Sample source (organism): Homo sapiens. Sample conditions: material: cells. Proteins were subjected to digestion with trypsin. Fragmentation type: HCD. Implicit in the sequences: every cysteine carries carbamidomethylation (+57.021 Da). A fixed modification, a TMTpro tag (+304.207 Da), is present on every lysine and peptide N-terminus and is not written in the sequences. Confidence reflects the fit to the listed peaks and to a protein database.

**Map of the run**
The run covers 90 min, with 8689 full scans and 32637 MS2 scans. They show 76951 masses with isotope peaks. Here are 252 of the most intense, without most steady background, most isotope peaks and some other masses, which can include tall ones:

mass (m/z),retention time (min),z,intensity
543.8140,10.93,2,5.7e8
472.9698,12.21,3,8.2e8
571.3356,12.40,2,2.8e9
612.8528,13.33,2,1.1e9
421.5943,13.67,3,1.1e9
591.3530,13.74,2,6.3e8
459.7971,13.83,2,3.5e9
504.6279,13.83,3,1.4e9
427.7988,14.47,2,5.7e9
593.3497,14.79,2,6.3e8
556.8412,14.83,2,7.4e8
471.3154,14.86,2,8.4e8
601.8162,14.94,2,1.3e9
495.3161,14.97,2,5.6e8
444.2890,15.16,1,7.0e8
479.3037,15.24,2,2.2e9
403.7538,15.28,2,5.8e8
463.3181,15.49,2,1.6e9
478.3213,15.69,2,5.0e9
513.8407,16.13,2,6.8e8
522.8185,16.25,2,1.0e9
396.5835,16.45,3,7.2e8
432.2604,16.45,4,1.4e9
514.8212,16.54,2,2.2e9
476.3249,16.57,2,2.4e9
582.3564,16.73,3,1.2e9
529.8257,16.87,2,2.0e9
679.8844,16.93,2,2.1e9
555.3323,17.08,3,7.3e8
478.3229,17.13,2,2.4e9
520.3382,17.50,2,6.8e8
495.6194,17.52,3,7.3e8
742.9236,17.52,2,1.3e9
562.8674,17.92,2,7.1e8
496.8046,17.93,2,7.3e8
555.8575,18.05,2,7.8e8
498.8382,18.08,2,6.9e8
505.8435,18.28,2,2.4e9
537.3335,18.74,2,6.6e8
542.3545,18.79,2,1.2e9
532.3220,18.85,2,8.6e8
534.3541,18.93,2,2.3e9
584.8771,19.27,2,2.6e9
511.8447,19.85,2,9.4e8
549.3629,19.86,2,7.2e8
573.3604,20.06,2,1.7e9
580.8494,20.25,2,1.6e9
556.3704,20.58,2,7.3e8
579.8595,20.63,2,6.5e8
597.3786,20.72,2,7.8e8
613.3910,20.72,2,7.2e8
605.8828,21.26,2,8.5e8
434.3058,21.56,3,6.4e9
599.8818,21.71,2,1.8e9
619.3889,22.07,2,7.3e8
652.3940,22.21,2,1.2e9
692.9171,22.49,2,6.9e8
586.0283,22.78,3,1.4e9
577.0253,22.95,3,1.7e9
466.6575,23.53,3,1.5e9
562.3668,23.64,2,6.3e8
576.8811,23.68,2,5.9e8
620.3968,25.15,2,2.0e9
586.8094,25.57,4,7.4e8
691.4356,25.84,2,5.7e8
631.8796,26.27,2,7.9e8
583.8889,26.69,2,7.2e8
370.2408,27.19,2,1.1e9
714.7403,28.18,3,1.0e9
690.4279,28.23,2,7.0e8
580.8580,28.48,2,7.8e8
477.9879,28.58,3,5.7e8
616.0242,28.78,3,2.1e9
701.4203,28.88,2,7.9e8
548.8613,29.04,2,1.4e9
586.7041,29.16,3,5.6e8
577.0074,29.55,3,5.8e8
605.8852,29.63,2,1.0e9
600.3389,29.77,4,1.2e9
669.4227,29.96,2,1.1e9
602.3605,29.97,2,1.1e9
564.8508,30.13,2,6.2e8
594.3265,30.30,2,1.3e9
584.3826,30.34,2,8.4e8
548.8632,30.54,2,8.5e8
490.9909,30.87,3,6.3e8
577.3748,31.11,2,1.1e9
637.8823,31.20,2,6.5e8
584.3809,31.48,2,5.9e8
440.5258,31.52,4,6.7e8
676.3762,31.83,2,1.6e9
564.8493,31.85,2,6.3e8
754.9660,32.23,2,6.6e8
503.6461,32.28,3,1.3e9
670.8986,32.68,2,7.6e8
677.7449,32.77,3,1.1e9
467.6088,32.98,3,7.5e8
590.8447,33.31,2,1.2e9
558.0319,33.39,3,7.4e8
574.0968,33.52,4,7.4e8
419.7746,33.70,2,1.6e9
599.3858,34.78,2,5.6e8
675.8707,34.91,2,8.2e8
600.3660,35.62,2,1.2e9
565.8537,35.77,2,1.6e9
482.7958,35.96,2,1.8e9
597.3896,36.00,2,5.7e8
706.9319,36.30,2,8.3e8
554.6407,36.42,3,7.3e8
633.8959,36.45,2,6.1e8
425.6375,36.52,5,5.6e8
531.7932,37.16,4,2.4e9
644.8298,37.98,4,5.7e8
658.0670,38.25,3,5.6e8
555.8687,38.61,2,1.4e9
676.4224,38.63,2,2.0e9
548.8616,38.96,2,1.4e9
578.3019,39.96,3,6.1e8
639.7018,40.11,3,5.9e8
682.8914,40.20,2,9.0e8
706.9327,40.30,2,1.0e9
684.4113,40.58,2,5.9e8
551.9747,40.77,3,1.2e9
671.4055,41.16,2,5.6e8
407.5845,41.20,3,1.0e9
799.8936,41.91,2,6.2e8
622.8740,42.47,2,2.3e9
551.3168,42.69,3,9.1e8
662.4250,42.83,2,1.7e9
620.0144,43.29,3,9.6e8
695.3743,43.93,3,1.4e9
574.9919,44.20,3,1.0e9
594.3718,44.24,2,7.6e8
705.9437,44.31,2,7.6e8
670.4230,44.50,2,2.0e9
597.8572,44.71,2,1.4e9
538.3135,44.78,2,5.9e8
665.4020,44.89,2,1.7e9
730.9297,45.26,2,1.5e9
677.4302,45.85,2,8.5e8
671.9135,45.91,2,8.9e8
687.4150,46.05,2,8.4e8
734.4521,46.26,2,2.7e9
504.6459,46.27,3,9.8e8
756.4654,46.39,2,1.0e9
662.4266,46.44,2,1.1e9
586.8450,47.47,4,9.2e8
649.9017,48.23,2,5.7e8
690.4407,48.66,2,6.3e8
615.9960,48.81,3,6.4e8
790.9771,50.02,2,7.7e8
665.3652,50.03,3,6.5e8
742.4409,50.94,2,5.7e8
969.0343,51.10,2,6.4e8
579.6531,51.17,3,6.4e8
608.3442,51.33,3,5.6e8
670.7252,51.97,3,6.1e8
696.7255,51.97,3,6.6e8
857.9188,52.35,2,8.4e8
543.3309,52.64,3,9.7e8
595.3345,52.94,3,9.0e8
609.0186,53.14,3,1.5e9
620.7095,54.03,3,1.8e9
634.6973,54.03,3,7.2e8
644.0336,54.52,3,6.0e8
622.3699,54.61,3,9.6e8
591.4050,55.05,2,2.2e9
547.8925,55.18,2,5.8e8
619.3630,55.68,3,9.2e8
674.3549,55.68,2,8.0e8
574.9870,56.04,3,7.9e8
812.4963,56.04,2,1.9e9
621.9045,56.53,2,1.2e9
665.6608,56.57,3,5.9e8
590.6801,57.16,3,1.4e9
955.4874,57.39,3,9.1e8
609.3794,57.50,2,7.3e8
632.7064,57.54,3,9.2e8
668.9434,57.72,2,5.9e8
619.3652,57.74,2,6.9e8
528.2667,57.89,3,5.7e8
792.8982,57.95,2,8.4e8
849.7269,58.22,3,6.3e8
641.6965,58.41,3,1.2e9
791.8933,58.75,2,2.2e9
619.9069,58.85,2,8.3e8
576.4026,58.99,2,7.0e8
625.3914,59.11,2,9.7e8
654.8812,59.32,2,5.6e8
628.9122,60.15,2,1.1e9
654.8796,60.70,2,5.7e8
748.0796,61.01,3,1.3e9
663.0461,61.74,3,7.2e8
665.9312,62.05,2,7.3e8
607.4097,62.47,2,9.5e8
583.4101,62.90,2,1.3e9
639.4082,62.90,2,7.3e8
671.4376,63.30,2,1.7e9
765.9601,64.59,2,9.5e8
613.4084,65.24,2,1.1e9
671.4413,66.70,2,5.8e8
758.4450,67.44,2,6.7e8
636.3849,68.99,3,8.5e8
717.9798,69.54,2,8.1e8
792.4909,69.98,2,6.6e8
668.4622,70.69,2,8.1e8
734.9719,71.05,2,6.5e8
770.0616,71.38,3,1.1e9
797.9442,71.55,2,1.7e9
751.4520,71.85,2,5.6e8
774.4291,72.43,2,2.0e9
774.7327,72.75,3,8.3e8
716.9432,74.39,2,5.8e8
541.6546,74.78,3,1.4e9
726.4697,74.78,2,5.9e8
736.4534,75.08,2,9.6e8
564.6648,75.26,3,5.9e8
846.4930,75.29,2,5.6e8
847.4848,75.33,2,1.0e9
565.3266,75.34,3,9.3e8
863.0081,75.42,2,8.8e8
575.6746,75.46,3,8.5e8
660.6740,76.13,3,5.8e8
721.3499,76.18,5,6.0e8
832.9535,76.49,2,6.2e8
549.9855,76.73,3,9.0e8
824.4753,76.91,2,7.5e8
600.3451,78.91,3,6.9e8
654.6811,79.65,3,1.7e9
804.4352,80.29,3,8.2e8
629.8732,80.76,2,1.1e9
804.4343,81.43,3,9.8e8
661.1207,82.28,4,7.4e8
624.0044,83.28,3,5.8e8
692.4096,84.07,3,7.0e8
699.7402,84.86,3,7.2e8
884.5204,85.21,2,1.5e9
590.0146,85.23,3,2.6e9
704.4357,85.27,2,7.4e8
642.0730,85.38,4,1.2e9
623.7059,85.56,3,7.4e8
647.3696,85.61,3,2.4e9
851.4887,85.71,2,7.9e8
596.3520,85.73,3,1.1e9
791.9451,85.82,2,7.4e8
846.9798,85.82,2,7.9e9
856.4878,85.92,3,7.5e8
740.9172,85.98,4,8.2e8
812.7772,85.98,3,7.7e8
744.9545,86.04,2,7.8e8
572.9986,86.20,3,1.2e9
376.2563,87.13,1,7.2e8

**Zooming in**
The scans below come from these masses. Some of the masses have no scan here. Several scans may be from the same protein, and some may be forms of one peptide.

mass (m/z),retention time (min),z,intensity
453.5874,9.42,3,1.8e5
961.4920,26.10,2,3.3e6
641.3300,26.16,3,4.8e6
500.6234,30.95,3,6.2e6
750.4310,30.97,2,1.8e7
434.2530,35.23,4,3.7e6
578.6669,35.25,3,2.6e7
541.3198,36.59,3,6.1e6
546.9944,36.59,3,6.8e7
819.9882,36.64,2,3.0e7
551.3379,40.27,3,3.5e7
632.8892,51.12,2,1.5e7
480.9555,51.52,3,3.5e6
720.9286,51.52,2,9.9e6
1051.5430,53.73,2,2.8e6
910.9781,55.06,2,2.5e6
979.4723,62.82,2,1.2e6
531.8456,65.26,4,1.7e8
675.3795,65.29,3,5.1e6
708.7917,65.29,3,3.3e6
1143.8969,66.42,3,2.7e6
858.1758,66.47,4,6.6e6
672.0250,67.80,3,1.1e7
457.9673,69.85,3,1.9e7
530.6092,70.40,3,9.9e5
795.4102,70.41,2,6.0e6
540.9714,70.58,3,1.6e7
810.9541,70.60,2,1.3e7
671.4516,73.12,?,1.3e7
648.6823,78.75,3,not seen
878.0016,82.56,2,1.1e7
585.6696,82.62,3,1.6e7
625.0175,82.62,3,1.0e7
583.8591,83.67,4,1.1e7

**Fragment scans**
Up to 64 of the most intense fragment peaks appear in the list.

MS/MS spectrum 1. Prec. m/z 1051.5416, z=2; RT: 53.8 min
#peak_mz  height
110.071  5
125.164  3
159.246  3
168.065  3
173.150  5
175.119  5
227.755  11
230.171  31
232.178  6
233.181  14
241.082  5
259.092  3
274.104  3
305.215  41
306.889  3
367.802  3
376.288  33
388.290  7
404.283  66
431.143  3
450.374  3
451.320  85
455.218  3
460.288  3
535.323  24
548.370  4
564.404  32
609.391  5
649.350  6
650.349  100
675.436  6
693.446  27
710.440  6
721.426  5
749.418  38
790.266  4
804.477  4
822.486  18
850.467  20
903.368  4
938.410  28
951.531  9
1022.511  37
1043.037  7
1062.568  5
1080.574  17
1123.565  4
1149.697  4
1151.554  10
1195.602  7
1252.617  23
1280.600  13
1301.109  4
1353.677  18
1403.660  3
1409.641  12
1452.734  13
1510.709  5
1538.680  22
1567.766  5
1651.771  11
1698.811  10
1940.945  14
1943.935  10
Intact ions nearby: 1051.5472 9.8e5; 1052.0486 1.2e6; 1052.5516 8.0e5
Rank 1: VMDVTGDEEEEIK
Probability: 0.99
Alternative assignments: none
Protein: TRAF2 and NCK-interacting protein kinase (TNIK, Q9UKE5)
Identified fragments:
mz,ion
241.082,int EE-18
259.092,int EE
274.104,int TGD
305.215,tag ion
376.288,a1
404.283,b1
431.143,int GDEE
451.320,y1
535.323,b2
564.404,y2
650.349,b3
675.436,y3-18
693.446,y3
721.426,a4
749.418,b4
804.477,y4-18
822.486,y4
850.467,b5
951.531,y5
1022.511,b7
1043.037,p-17(2+)
1062.568,y6-18
1080.574,y6
1123.565,a8
1151.554,b8
1195.602,y7
1252.617,y8
1280.600,b9
1353.677,y9
1409.641,b10
1452.734,y10
1538.680,b11
1567.766,y11
1651.771,b12
1698.811,y12

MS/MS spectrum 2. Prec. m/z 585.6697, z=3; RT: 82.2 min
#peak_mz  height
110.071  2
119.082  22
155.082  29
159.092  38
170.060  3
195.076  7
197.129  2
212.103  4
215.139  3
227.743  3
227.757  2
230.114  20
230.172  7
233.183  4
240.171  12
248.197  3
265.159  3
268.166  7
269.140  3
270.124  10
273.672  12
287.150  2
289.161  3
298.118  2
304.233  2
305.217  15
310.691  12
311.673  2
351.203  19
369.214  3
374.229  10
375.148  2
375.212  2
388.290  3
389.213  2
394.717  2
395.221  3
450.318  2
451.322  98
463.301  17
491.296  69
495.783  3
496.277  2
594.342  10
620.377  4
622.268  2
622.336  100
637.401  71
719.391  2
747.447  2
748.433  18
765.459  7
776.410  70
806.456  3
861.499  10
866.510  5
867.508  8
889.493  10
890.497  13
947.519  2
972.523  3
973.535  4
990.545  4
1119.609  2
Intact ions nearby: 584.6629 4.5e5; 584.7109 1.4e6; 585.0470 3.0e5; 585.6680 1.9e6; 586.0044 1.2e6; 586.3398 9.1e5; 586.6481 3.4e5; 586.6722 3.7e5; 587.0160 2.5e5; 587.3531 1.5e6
Rank 1: WMPGITQWK
Probability: 0.99
Alternative assignments: none
Protein: RNA cytosine C(5)-methyltransferase NSUN2 (NSUN2, Q08J23)
Identified fragments:
mz,ion
155.082,int PG
159.092,immonium W
197.129,int IT-18
212.103,int TQ-18
215.139,int IT
230.114,int TQ
268.166,int PGI
305.217,tag ion
310.691,y2-17(2+)
369.214,int PGIT
451.322,y1
463.301,a1
491.296,b1
594.342,a2
620.377,y2-17
622.336,b2
637.401,y2
719.391,b3
747.447,y3-18
748.433,y3-17
765.459,y3
776.410,b4
861.499,a5
866.510,y4
889.493,b5
972.523,b6-18
990.545,b6

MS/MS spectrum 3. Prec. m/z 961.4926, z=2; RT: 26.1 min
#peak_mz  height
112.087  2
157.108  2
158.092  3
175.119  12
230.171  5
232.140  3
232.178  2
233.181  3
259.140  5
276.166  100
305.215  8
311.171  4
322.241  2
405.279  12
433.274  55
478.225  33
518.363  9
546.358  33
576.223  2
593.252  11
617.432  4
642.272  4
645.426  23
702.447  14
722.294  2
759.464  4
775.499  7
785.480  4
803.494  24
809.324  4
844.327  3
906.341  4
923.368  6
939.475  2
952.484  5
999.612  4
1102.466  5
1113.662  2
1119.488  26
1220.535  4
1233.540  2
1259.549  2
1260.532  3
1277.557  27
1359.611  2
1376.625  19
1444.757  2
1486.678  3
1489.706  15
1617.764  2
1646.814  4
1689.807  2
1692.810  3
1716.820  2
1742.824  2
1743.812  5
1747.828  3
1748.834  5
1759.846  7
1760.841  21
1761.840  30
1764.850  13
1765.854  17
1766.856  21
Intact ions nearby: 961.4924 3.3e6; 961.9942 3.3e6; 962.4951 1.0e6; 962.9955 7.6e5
Rank 1: QIVGTPVNSEDSDTR
Probability: 0.99
Alternative assignments: none
Protein: Deoxynucleotidyltransferase terminal-interacting protein 2 (DNTTIP2, Q5QJE6)
Identified fragments:
mz,ion
112.087,immonium R-17
157.108,y1-18
158.092,y1-17
175.119,y1
259.140,y2-17
276.166,y2
305.215,tag ion
311.171,int PVN
405.279,a1
433.274,b1
478.225,y4
518.363,a2
546.358,b2
576.223,y5-17
593.252,y5
617.432,a3
642.272,int PVNSED
645.426,b3
702.447,b4
722.294,y6
775.499,a5
785.480,b5-18
803.494,b5
809.324,y7
906.341,y8-17
923.368,y8
952.484,p-18(2+)
999.612,b7
1102.466,y10-17
1113.662,b8
1119.488,y10
1220.535,y11
1259.549,y12-18
1260.532,y12-17
1277.557,y12
1359.611,y13-17
1376.625,y13
1444.757,b11
1489.706,y14
1646.814,b13

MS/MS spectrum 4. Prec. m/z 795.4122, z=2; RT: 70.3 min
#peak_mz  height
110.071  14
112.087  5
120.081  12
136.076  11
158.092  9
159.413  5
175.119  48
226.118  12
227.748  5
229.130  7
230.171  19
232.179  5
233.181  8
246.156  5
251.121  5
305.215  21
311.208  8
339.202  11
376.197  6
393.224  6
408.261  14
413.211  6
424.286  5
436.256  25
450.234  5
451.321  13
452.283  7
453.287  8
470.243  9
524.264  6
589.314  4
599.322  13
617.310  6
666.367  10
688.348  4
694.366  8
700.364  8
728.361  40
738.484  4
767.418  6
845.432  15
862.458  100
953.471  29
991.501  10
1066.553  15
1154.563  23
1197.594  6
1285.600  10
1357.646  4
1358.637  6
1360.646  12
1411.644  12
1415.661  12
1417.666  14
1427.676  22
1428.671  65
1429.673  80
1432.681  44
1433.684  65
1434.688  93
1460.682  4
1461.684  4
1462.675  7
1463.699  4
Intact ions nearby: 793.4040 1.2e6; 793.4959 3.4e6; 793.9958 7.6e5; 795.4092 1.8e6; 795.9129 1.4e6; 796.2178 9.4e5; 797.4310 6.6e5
Rank 1: MYEPAGLMFAR
Probability: 0.99
Alternative assignments: none
Protein: Elongator complex protein 1 (ELP1, O95163)
Identified fragments:
mz,ion
112.087,immonium R-17
120.081,immonium F
136.076,immonium Y
158.092,y1-17
175.119,y1
226.118,int PAG
229.130,y2-17
246.156,y2
305.215,tag ion
339.202,int PAGL
376.197,y3-17
393.224,y3
408.261,a1
436.256,b1
470.243,int PAGLM
524.264,y4
599.322,b2
617.310,int PAGLMF
694.366,y6
700.364,a3
728.361,b3
845.432,y8-17
862.458,y8
953.471,b6
991.501,y9
1066.553,b7
1154.563,y10
1197.594,b8

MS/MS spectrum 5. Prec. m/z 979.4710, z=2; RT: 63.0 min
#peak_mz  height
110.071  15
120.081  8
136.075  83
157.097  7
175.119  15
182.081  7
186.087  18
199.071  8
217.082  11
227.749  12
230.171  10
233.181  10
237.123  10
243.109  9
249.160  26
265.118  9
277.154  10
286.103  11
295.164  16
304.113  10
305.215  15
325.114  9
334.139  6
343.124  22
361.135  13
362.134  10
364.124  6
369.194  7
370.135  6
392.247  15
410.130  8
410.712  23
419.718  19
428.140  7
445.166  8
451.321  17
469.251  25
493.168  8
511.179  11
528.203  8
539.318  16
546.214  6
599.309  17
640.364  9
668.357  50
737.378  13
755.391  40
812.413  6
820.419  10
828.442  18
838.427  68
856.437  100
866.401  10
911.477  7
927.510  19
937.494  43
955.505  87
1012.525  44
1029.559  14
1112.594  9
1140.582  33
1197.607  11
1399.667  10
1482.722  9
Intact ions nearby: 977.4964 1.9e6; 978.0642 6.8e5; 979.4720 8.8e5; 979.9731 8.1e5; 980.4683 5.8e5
Rank 1: SFESTVGQGSDTYIY
Probability: 0.99
Alternative assignments: none
Protein: Cation-dependent mannose-6-phosphate receptor (M6PR, P20645)
Identified fragments:
mz,ion
120.081,immonium F
136.075,immonium Y
157.097,int VG
182.081,y1
186.087,int GQ
199.071,int ES-18
217.082,int ES
237.123,int TY-28
243.109,int GQG
265.118,int TY
277.154,y2-18
286.103,int SDT-18
295.164,y2
304.113,int SDT
305.215,tag ion
361.135,int GSDT
392.247,b1
539.318,b2
640.364,a3
668.357,b3
737.378,b4-18
755.391,b4
828.442,a5
838.427,b5-18
856.437,b5
927.510,a6
937.494,b6-18
955.505,b6
1012.525,b7
1112.594,a8
1140.582,b8
1197.607,b9
1399.667,b11

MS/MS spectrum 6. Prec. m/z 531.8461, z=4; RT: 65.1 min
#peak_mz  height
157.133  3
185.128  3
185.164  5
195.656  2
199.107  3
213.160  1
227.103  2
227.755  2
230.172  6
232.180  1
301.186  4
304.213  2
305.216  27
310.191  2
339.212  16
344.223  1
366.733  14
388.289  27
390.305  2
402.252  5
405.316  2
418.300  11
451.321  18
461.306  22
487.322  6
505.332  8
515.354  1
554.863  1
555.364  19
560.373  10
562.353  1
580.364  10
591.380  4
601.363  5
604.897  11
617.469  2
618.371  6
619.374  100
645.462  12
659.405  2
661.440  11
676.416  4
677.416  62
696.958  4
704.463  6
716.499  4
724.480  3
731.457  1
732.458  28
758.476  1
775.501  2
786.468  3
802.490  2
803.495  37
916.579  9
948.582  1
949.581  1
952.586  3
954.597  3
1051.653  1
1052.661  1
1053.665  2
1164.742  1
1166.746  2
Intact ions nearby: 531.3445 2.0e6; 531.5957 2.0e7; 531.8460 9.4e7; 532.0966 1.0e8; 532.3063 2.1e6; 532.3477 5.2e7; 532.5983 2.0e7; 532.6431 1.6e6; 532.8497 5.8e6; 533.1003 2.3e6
Rank 1: LSNLALVKPEK
Probability: 0.99
Alternative assignments: none
Protein: Programmed cell death protein 5 (PDCD5, O14737)
Identified fragments:
mz,ion
157.133,int LA-28
185.128,int LA
185.164,int LV-28
199.107,int PE-28
213.160,int LV
227.103,int PE
305.216,tag ion
339.212,y3(2+)
390.305,a1
418.300,b1
451.321,y1
487.322,b2-18
505.332,b2
555.364,y4(2+)
562.353,y2-18
580.364,y2
591.380,a3
601.363,b3-18
604.897,y5(2+)
619.374,b3
645.462,int LVK
659.405,y3-18
661.440,y6(2+)
677.416,y3
696.958,y7(2+)
704.463,a4
716.499,int ALVK
724.480,b8(2+)
732.458,b4
758.476,int VKPE
775.501,a5
786.468,b5-17
803.495,b5
916.579,b6

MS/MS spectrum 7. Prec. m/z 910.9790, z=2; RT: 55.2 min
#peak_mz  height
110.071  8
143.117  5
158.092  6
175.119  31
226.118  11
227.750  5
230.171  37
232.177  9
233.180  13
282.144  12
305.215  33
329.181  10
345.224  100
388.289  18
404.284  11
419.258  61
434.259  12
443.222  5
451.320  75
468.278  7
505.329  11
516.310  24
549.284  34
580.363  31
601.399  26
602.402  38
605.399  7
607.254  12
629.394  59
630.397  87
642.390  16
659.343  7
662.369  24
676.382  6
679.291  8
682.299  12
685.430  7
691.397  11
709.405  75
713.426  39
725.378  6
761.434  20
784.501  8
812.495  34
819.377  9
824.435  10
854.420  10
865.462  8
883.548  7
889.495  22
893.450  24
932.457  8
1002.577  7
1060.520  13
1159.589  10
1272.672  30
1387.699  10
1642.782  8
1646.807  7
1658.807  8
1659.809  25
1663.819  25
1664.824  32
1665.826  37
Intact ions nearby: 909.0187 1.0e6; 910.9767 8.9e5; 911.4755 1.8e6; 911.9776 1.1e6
Rank 1: EDLVQICGAADGIR
Probability: 0.99
Alternative assignments: none
Protein: Upstream-binding protein 1 (UBP1, Q9NZI7)
Identified fragments:
mz,ion
158.092,y1-17
175.119,y1
305.215,tag ion
345.224,y3
434.259,b1
443.222,y4-17
549.284,b2
659.343,y7
662.369,b3
761.434,b4
819.377,y8
889.495,b5
932.457,y9
1002.577,b6
1060.520,y10
1159.589,y11
1272.672,y12
1387.699,y13

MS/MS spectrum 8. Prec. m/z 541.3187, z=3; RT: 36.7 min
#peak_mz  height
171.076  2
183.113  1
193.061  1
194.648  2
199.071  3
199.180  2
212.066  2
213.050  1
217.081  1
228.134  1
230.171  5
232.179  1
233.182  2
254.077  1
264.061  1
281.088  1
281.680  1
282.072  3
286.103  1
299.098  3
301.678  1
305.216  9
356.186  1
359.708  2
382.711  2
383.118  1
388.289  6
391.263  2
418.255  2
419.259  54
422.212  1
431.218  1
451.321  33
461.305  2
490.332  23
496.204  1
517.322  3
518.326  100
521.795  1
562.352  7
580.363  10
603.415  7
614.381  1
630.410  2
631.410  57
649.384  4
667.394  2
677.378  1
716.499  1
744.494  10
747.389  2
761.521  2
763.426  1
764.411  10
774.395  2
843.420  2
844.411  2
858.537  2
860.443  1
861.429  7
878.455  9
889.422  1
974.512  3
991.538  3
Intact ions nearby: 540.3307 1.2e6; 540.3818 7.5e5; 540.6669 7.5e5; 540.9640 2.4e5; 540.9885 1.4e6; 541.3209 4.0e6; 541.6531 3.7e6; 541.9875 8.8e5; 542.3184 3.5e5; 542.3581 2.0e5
Rank 1: NVLLNN(-17.03)SEK
Probability: 0.90
Alternative assignments: none
Protein: RNA cytosine C(5)-methyltransferase NSUN2 (NSUN2, Q08J23)
Identified fragments:
mz,ion
199.071,int SE-18
212.066,int NN(-17.03)
217.081,int SE
228.134,int LN
281.088,int NN(-17.03)S-18
281.680,y2-18(2+)
299.098,int NN(-17.03)S
305.216,tag ion
382.711,y4(2+)
391.263,a1
419.259,b1
431.218,y5-17(2+)
451.321,y1
490.332,a2
518.326,b2
562.352,y2-18
580.363,y2
603.415,a3
614.381,b3-17
631.410,b3
649.384,y3-18
667.394,y3
716.499,a4
744.494,b4
747.389,y4-17
764.411,y4
858.537,b5
860.443,y5-18
861.429,y5-17
878.455,y5
974.512,y6-17
991.538,y6

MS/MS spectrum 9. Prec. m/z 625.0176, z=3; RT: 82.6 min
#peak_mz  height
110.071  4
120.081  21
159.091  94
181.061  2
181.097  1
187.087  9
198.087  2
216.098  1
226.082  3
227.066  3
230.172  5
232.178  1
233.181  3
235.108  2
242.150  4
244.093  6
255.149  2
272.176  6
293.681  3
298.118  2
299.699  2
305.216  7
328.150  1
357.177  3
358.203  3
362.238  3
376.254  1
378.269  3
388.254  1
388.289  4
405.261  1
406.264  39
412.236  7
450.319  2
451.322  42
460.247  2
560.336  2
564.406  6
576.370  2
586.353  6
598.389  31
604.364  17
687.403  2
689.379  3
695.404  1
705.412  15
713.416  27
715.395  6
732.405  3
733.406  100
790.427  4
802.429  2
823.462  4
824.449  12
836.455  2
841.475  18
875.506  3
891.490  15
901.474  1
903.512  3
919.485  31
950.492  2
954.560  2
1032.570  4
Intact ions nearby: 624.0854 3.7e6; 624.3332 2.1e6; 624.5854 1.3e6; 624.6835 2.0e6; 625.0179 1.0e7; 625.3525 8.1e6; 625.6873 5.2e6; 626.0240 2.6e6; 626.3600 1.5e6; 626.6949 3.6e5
Rank 1: TPTEWIQDFK
Probability: 0.99
Alternative assignments: none
Protein: Acyl-coenzyme A thioesterase THEM4 (THEM4, Q5T1C6)
Identified fragments:
mz,ion
120.081,immonium F
159.091,immonium W
216.098,int QD-28
242.150,int IQ
244.093,int QD
299.699,y2(2+)
305.216,tag ion
328.150,int PTE
357.177,int IQD
378.269,a1
406.264,b1
412.236,y4-18(2+)
451.322,y1
576.370,a3
586.353,b3-18
598.389,y2
604.364,b3
695.404,y3-18
705.412,a4
713.416,y3
715.395,b4-18
733.406,b4
823.462,y4-18
824.449,y4-17
841.475,y4
891.490,a5
901.474,b5-18
919.485,b5
954.560,y5
1032.570,b6

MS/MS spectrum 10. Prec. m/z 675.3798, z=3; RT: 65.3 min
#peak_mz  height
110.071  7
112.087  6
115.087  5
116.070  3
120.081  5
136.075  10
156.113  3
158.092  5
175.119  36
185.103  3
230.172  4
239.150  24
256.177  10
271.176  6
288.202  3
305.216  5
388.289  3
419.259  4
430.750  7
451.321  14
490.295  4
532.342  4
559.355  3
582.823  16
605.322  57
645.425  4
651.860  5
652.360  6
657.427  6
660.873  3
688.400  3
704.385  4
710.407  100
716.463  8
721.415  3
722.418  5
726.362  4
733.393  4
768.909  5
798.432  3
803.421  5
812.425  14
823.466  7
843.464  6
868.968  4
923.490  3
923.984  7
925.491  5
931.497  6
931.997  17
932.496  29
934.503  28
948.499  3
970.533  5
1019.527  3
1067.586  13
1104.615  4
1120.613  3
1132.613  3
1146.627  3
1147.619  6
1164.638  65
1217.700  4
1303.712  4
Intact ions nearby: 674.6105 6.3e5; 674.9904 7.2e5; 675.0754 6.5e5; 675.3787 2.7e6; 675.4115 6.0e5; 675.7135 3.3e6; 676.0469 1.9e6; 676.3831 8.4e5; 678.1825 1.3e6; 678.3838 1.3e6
Rank 1: NADVRPPFTYASLIR
Probability: 0.99
Alternative assignments: none
Protein: Forkhead box protein P4 (FOXP4, Q8IVH2)
Identified fragments:
mz,ion
112.087,immonium R-17
120.081,immonium F
136.075,immonium Y
158.092,y1-17
175.119,y1
256.177,int VR
271.176,y2-17
288.202,y2
305.216,tag ion
419.259,b1
430.750,b5(2+)
490.295,b2
559.355,y5
582.823,y10(2+)
605.322,b3
651.860,b9(2+)
652.360,y11-17(2+)
660.873,y11(2+)
704.385,b4
710.407,y12(2+)
722.418,y6
733.393,b10(2+)
768.909,b11(2+)
803.421,b12-18(2+)
812.425,b12(2+)
823.466,y7
843.464,b5-17
868.968,b13(2+)
970.533,y8
1067.586,y9
1146.627,y10-18
1147.619,y10-17
1164.638,y10
1303.712,y11-17

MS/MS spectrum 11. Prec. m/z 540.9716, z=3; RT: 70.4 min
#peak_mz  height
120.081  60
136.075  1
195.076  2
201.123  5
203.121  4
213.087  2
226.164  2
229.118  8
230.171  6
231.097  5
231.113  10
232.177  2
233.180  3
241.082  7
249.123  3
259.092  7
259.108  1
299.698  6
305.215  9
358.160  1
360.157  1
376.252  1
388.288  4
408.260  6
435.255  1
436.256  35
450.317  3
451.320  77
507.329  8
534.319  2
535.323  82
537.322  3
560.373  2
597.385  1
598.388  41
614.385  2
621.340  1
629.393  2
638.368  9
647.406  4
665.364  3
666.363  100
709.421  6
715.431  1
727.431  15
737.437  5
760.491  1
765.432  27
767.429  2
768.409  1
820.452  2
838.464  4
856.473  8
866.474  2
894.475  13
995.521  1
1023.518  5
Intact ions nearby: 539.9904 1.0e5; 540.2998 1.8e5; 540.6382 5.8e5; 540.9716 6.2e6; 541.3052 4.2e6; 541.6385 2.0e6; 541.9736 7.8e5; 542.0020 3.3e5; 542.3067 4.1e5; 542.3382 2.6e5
Rank 1: MVMVEEFK
Probability: 0.99
Alternative assignments: none
Protein: Poly(A) polymerase alpha (PAPOLA, P51003)
Identified fragments:
mz,ion
120.081,immonium F
201.123,int VE-28
226.164,y1(2+)
229.118,int VE
231.097,int EE-28
241.082,int EE-18
259.092,int EE
299.698,y2(2+)
305.215,tag ion
358.160,int VEE
360.157,int MVE
408.260,a1
436.256,b1
451.320,y1
507.329,a2
535.323,b2
598.388,y2
638.368,a3
666.363,b3
709.421,y3-18
727.431,y3
737.437,a4
765.432,b4
838.464,y4-18
856.473,y4
866.474,a5
894.475,b5
995.521,a6
1023.518,b6

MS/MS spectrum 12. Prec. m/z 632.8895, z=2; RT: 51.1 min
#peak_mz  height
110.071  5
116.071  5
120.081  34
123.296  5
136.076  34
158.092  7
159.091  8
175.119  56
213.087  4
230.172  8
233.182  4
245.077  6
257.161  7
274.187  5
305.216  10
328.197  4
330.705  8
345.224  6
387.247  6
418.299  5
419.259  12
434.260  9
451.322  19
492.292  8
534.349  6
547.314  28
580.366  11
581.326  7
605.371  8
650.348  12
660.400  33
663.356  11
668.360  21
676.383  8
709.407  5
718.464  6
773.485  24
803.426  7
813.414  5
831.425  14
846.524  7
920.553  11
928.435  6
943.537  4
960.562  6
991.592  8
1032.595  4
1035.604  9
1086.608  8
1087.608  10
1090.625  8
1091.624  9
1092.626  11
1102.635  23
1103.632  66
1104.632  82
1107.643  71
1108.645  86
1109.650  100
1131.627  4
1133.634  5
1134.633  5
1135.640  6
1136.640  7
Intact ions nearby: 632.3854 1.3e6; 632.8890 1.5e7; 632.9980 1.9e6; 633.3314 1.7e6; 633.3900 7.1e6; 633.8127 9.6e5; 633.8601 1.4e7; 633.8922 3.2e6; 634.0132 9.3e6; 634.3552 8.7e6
Rank 1: NQIIFAVR
Probability: 0.99
Alternative assignments: none
Protein: Molybdopterin synthase sulfur carrier subunit (MOCS2, O96033)
Identified fragments:
mz,ion
120.081,immonium F
158.092,y1-17
175.119,y1
257.161,y2-17
274.187,y2
305.216,tag ion
328.197,y3-17
345.224,y3
419.259,b1
492.292,y4
547.314,b2
605.371,y5
660.400,b3
718.464,y6
773.485,b4
846.524,y7
920.553,b5
991.592,b6

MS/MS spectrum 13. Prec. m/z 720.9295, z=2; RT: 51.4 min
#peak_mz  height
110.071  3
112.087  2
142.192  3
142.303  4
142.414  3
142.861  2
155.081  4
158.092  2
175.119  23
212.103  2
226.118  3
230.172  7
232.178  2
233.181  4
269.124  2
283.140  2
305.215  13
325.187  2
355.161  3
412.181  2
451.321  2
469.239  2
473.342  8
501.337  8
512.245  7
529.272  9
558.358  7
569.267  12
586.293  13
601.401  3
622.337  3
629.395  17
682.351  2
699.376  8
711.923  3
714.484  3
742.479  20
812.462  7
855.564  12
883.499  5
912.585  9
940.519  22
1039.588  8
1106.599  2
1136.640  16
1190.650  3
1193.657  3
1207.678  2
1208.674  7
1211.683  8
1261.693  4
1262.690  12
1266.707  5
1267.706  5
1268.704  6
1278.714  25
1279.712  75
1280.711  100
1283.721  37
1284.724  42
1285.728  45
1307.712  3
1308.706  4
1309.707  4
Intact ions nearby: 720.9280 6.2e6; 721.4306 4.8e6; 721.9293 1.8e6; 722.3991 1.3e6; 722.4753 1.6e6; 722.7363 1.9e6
Rank 1: PVGALLGPGAER
Probability: 0.99
Alternative assignments: none
Protein: Chromodomain Y-like protein (CDYL, Q9Y232)
Identified fragments:
mz,ion
112.087,immonium R-17
158.092,y1-17
175.119,y1
212.103,int GPG
226.118,int PGA
283.140,int GPGA
305.215,tag ion
325.187,int LGPG
355.161,int PGAE
473.342,a2
501.337,b2
512.245,y5-17
529.272,y5
558.358,b3
569.267,y6-17
586.293,y6
601.401,a4
629.395,b4
682.351,y7-17
699.376,y7
711.923,p-18(2+)
714.484,a5
742.479,b5
812.462,y8
855.564,b6
883.499,y9
912.585,b7
940.519,y10
1039.588,y11

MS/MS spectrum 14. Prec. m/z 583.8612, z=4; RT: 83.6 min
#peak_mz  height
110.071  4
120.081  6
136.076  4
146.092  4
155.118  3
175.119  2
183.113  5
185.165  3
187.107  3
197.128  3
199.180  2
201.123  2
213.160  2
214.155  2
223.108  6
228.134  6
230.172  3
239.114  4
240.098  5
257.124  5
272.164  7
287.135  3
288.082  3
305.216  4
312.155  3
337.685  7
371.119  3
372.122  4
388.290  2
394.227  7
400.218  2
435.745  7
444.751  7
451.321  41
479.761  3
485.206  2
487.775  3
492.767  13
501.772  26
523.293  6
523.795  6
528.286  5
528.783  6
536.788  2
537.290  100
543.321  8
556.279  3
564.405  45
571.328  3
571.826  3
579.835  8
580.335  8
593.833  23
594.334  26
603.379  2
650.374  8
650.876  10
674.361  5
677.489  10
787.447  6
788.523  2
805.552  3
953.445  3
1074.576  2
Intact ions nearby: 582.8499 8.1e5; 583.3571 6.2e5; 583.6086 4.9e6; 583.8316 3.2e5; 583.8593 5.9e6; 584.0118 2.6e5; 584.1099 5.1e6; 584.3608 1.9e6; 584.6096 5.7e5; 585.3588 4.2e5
Rank 1: THMLTNAILVQQIIK via the M+1 peak
Probability: 0.99
Alternative assignments: none
Protein: Testis-expressed protein 10 (TEX10, Q9NXF1)
Identified fragments:
mz,ion
110.071,immonium H
185.165,int LV-28
213.160,int LV
228.134,int VQ
257.124,int QQ
272.164,b2(2+)
287.135,int TNA
305.216,tag ion
337.685,b3(2+)
394.227,b4(2+)
400.218,int LTNA
435.745,b5-18(2+)
444.751,b5(2+)
451.321,y1
492.767,b6-18(2+)
501.772,b6(2+)
528.286,b7-18(2+)
528.783,b7-18(2+) M+1
537.290,b7(2+)
543.321,b2
564.405,y2
593.833,b8(2+)
594.334,b8(2+) M+1
650.374,b9(2+)
650.876,b9(2+) M+1
674.361,b3
677.489,y3
787.447,b4
788.523,y4-17
805.552,y4

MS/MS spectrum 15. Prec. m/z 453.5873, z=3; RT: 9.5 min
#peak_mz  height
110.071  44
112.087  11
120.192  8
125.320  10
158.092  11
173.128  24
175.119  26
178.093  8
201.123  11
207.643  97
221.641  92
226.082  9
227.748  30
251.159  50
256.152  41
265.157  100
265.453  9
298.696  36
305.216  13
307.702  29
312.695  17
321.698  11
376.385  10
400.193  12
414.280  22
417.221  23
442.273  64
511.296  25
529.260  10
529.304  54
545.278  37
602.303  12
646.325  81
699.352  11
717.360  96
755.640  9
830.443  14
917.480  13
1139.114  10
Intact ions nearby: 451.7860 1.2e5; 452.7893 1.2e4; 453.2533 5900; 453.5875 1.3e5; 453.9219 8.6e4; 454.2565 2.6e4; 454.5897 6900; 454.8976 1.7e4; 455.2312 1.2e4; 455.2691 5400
Rank 1: HSLATQNQR
Probability: 0.99
Alternative assignments: none
Protein: Integrator complex subunit 14 (INTS14, Q96SY0)
Identified fragments:
mz,ion
110.071,immonium H
112.087,immonium R-17
158.092,y1-17
173.128,int SL-28
175.119,y1
201.123,int SL
221.641,b1(2+)
256.152,b2-18(2+)
265.157,b2(2+)
305.216,tag ion
312.695,b3-18(2+)
321.698,b3(2+)
400.193,y3-17
414.280,a1
417.221,y3
442.273,b1
511.296,b2-18
529.304,b2
545.278,y4
646.325,y5
699.352,y6-18
717.360,y6
830.443,y7
917.480,y8

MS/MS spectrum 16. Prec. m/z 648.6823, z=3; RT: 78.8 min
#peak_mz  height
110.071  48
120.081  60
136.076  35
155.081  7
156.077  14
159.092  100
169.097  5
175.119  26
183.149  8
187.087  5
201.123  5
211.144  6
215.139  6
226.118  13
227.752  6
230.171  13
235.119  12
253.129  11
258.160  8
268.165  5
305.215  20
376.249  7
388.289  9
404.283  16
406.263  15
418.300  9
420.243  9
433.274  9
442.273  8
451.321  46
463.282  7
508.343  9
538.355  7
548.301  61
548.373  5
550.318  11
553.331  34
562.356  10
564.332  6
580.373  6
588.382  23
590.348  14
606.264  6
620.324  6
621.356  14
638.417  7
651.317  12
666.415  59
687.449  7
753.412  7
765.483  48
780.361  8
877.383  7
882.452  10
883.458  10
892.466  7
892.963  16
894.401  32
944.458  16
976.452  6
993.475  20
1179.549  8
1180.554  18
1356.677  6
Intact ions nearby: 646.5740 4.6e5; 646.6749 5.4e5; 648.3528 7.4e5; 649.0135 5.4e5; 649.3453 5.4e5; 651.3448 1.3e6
Rank 1: unknown

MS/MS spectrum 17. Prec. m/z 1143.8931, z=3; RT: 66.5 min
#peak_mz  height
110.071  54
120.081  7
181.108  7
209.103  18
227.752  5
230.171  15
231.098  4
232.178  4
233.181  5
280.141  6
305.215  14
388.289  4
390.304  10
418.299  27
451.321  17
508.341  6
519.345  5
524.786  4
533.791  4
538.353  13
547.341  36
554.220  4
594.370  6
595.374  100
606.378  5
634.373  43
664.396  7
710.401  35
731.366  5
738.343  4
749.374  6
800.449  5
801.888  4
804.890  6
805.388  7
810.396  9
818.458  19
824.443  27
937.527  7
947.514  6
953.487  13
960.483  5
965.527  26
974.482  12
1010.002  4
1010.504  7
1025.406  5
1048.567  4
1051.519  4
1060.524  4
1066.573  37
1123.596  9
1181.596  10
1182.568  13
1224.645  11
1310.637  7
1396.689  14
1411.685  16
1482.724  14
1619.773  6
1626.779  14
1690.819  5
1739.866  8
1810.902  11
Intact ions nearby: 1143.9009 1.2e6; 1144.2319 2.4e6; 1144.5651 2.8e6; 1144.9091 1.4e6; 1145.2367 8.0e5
Rank 1: LESPSFTGTGDTEIAHATEDLENN(+0.98)GSK
Probability: 0.99
Alternative assignments: none
Protein: RNA cytosine C(5)-methyltransferase NSUN2 (NSUN2, Q08J23)
Identified fragments:
mz,ion
110.071,immonium H
120.081,immonium F
181.108,int AH-28
209.103,int AH
231.098,int TE
280.141,int AHA
305.215,tag ion
390.304,a1
418.299,b1
451.321,y1
519.345,a2
524.786,y7-18(2+)
533.791,y7(2+)
538.353,y2
547.341,b2
595.374,y3
606.378,a3
634.373,b3
710.401,y4
800.449,b5-18
801.888,y12-17(2+)
810.396,y12(2+)
818.458,b5
824.443,y5
937.527,a6
947.514,b6-18
953.487,y6
965.527,b6
974.482,b16(2+)
1010.002,b17(2+)
1010.504,b17(2+) M+1
1048.567,b7-18
1051.519,b18-18(2+)
1060.524,b18(2+)
1066.573,b7
1123.596,b8
1181.596,y8
1182.568,b20(2+)
1224.645,b9
1310.637,y9
1396.689,b11
1411.685,y10
1482.724,y11
1619.773,y12
1626.779,b13
1690.819,y13
1739.866,b14
1810.902,b15

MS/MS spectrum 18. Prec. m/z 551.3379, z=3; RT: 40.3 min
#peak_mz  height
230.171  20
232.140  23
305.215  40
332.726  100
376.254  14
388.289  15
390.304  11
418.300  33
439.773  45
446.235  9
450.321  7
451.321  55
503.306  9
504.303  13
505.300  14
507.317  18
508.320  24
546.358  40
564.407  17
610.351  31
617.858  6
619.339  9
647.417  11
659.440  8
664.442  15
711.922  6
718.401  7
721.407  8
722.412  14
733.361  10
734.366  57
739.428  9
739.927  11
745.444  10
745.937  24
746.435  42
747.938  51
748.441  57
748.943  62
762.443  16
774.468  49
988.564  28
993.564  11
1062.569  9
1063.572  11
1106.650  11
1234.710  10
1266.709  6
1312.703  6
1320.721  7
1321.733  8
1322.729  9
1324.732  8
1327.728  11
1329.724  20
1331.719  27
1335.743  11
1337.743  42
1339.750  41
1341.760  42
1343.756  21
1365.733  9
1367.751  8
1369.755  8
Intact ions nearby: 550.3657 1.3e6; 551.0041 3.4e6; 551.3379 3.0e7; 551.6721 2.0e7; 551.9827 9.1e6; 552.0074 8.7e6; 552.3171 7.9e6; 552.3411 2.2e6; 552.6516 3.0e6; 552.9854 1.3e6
Rank 1: LQIDVDGRK
Probability: 0.99
Alternative assignments: none
Protein: RNA cytosine C(5)-methyltransferase NSUN2 (NSUN2, Q08J23)
Identified fragments:
mz,ion
305.215,tag ion
332.726,y3(2+)
390.304,a1
418.300,b1
439.773,y5(2+)
451.321,y1
546.358,b2
617.858,y8(2+)
647.417,y3-17
659.440,b3
664.442,y3
762.443,y4-17
774.468,b4
988.564,b6
993.564,y6
1106.650,y7
1234.710,y8

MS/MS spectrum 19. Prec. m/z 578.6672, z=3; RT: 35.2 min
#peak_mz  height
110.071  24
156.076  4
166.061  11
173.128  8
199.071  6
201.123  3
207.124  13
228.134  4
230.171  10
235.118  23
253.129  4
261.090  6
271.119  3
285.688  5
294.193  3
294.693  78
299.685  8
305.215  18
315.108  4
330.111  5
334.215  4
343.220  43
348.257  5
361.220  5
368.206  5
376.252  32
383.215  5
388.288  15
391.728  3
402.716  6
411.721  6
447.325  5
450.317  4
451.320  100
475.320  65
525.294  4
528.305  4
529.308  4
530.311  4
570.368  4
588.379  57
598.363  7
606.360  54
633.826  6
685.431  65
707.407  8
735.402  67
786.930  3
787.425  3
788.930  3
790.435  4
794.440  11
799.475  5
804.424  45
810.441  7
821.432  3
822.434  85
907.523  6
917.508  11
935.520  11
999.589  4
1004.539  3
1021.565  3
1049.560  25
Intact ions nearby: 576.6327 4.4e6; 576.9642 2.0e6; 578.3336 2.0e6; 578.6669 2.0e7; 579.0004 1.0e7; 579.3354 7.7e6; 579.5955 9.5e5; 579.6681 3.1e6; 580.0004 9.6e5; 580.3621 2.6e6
Rank 1: AVMESINPHK
Probability: 0.99
Alternative assignments: none
Protein: Elongator complex protein 1 (ELP1, O95163)
Identified fragments:
mz,ion
110.071,immonium H
173.128,int SI-28
201.123,int SI
207.124,int PH-28
228.134,int IN
235.118,int PH
261.090,int ME
294.693,y2(2+)
305.215,tag ion
343.220,y3(2+)
348.257,a1
376.252,b1
391.728,y4-17(2+)
447.325,a2
451.320,y1
475.320,b2
570.368,y2-18
588.379,y2
606.360,b3
633.826,b9-17(2+)
685.431,y3
707.407,a4
735.402,b4
794.440,a5
799.475,y4
804.424,b5-18
822.434,b5
907.523,a6
917.508,b6-18
935.520,b6
999.589,y6
1021.565,a7
1049.560,b7

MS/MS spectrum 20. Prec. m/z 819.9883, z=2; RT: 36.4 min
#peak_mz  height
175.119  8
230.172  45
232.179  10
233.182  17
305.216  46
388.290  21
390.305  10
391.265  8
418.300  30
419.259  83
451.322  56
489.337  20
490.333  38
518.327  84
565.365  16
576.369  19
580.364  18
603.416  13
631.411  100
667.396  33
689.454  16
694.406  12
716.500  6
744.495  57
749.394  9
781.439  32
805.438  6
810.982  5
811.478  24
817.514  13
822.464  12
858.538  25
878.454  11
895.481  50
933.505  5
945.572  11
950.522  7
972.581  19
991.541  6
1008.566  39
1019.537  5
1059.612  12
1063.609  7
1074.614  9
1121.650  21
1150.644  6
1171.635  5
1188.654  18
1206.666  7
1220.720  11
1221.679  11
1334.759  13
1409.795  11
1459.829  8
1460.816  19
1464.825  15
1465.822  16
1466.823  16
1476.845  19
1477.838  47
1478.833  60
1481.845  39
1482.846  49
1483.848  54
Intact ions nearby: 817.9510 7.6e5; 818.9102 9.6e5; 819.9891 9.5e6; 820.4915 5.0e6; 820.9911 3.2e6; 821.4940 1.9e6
Compared with scan 8, the neutral mass is about 17.03 Da heavier. Shared peaks include scan 8's b1, b2, b3, b4, b5, y1, y2 and y3. Shifted by that mass: scan 8's y4 to 781.439, y5 to 895.481, y6 to 1008.566.
Rank 1: NVLLNNSEK
Probability: 0.99
Alternative assignments: none
Protein: RNA cytosine C(5)-methyltransferase NSUN2 (NSUN2, Q08J23)
Identified fragments:
mz,ion
305.216,tag ion
391.265,a1
419.259,b1
451.322,y1
490.333,a2
518.327,b2
580.364,y2
603.416,a3
631.411,b3
667.396,y3
716.500,a4
744.495,b4
781.439,y4
810.982,p-18(2+)
811.478,p-17(2+)
858.538,b5
878.454,y5-17
895.481,y5
972.581,b6
991.541,y6-17
1008.566,y6
1059.612,b7
1121.650,y7
1171.635,b8-17
1188.654,b8
1220.720,y8

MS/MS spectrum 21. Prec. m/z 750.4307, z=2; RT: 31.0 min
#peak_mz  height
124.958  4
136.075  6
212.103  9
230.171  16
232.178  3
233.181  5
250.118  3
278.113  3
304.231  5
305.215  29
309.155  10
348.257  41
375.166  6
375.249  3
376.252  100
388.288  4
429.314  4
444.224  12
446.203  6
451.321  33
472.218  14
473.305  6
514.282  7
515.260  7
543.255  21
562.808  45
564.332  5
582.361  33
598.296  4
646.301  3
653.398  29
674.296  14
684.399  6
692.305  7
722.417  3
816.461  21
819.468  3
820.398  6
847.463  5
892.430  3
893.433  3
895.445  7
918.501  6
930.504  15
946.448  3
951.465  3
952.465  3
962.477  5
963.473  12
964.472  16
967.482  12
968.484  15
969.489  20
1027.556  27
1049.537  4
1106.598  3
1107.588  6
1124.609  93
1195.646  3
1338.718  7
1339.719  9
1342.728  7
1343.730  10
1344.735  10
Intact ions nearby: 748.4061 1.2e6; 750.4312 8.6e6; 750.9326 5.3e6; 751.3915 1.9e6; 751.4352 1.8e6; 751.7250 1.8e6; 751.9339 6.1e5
Rank 1: APPNYAMK
Probability: 0.99
Alternative assignments: none
Protein: RNA polymerase-associated protein RTF1 homolog (RTF1, Q92541)
Identified fragments:
mz,ion
136.075,immonium Y
212.103,int PN
250.118,int NY-28
278.113,int NY
305.215,tag ion
309.155,int PPN
348.257,a1
375.166,int PNY
376.252,b1
446.203,int PNYA
451.321,y1
472.218,int PPNY
473.305,b2
514.282,y6(2+)
543.255,int PPNYA
562.808,y7(2+)
582.361,y2
653.398,y3
674.296,int PPNYAM
684.399,b4
816.461,y4
819.468,a5
847.463,b5
918.501,b6
930.504,y5
1027.556,y6
1049.537,b7
1107.588,y7-17
1124.609,y7

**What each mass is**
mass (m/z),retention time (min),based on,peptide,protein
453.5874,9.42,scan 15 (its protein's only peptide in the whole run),HSLATQNQR,INTS14 (rests on one peptide)
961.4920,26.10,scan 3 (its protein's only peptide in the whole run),QIVGTPVNSEDSDTR,DNTTIP2 (rests on one peptide)
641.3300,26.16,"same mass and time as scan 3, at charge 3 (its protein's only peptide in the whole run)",QIVGTPVNSEDSDTR,DNTTIP2 (rests on one peptide)
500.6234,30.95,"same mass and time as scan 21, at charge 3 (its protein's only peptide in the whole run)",APPNYAMK,RTF1 (rests on one peptide)
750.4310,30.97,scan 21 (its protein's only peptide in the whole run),APPNYAMK,RTF1 (rests on one peptide)
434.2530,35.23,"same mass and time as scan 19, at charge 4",AVMESINPHK,ELP1
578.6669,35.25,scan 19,AVMESINPHK,ELP1
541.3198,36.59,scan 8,NVLLNN(-17.03)SEK,NSUN2
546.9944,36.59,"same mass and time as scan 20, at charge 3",NVLLNNSEK,NSUN2
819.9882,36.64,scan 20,NVLLNNSEK,NSUN2
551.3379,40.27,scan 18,LQIDVDGRK,NSUN2
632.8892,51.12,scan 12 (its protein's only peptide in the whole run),NQIIFAVR,MOCS2 (rests on one peptide)
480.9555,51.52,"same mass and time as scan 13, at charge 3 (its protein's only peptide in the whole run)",PVGALLGPGAER,CDYL (rests on one peptide)
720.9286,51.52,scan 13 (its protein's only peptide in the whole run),PVGALLGPGAER,CDYL (rests on one peptide)
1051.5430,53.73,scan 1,VMDVTGDEEEEIK,TNIK
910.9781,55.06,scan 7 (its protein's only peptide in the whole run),EDLVQICGAADGIR,UBP1 (rests on one peptide)
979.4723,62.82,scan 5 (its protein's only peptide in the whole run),SFESTVGQGSDTYIY,M6PR (rests on one peptide)
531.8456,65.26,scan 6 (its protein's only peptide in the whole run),LSNLALVKPEK,PDCD5 (rests on one peptide)
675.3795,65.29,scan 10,NADVRPPFTYASLIR,FOXP4
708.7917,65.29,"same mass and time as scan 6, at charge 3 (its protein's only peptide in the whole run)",LSNLALVKPEK,PDCD5 (rests on one peptide)
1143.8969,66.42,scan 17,LESPSFTGTGDTEIAHATEDLENN(+0.98)GSK,NSUN2
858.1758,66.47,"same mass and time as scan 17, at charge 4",LESPSFTGTGDTEIAHATEDLENN(+0.98)GSK,NSUN2
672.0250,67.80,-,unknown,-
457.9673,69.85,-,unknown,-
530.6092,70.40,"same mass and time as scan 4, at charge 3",MYEPAGLMFAR,ELP1
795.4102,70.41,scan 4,MYEPAGLMFAR,ELP1
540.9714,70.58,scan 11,MVMVEEFK,PAPOLA
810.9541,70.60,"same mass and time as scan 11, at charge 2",MVMVEEFK,PAPOLA
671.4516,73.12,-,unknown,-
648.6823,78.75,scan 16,unknown,-
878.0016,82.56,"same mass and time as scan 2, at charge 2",WMPGITQWK,NSUN2
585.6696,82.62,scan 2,WMPGITQWK,NSUN2
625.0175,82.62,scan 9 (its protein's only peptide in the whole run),TPTEWIQDFK,THEM4 (rests on one peptide)
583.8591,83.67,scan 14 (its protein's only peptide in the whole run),THMLTNAILVQQIIK via the M+1 peak,TEX10 (rests on one peptide)

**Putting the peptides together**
- Scans 2, 8, 17, 18 and 20: 4 peptides of RNA cytosine C(5)-methyltransferase NSUN2 (NSUN2, Q08J23). These scans cover residues 249-257, 357-365, 471-497 and 569-577 of its 767 residues.
- Scans 4 and 19: 2 peptides of Elongator complex protein 1 (ELP1, O95163). These scans cover residues 825-834 and 1001-1011 of its 1332 residues.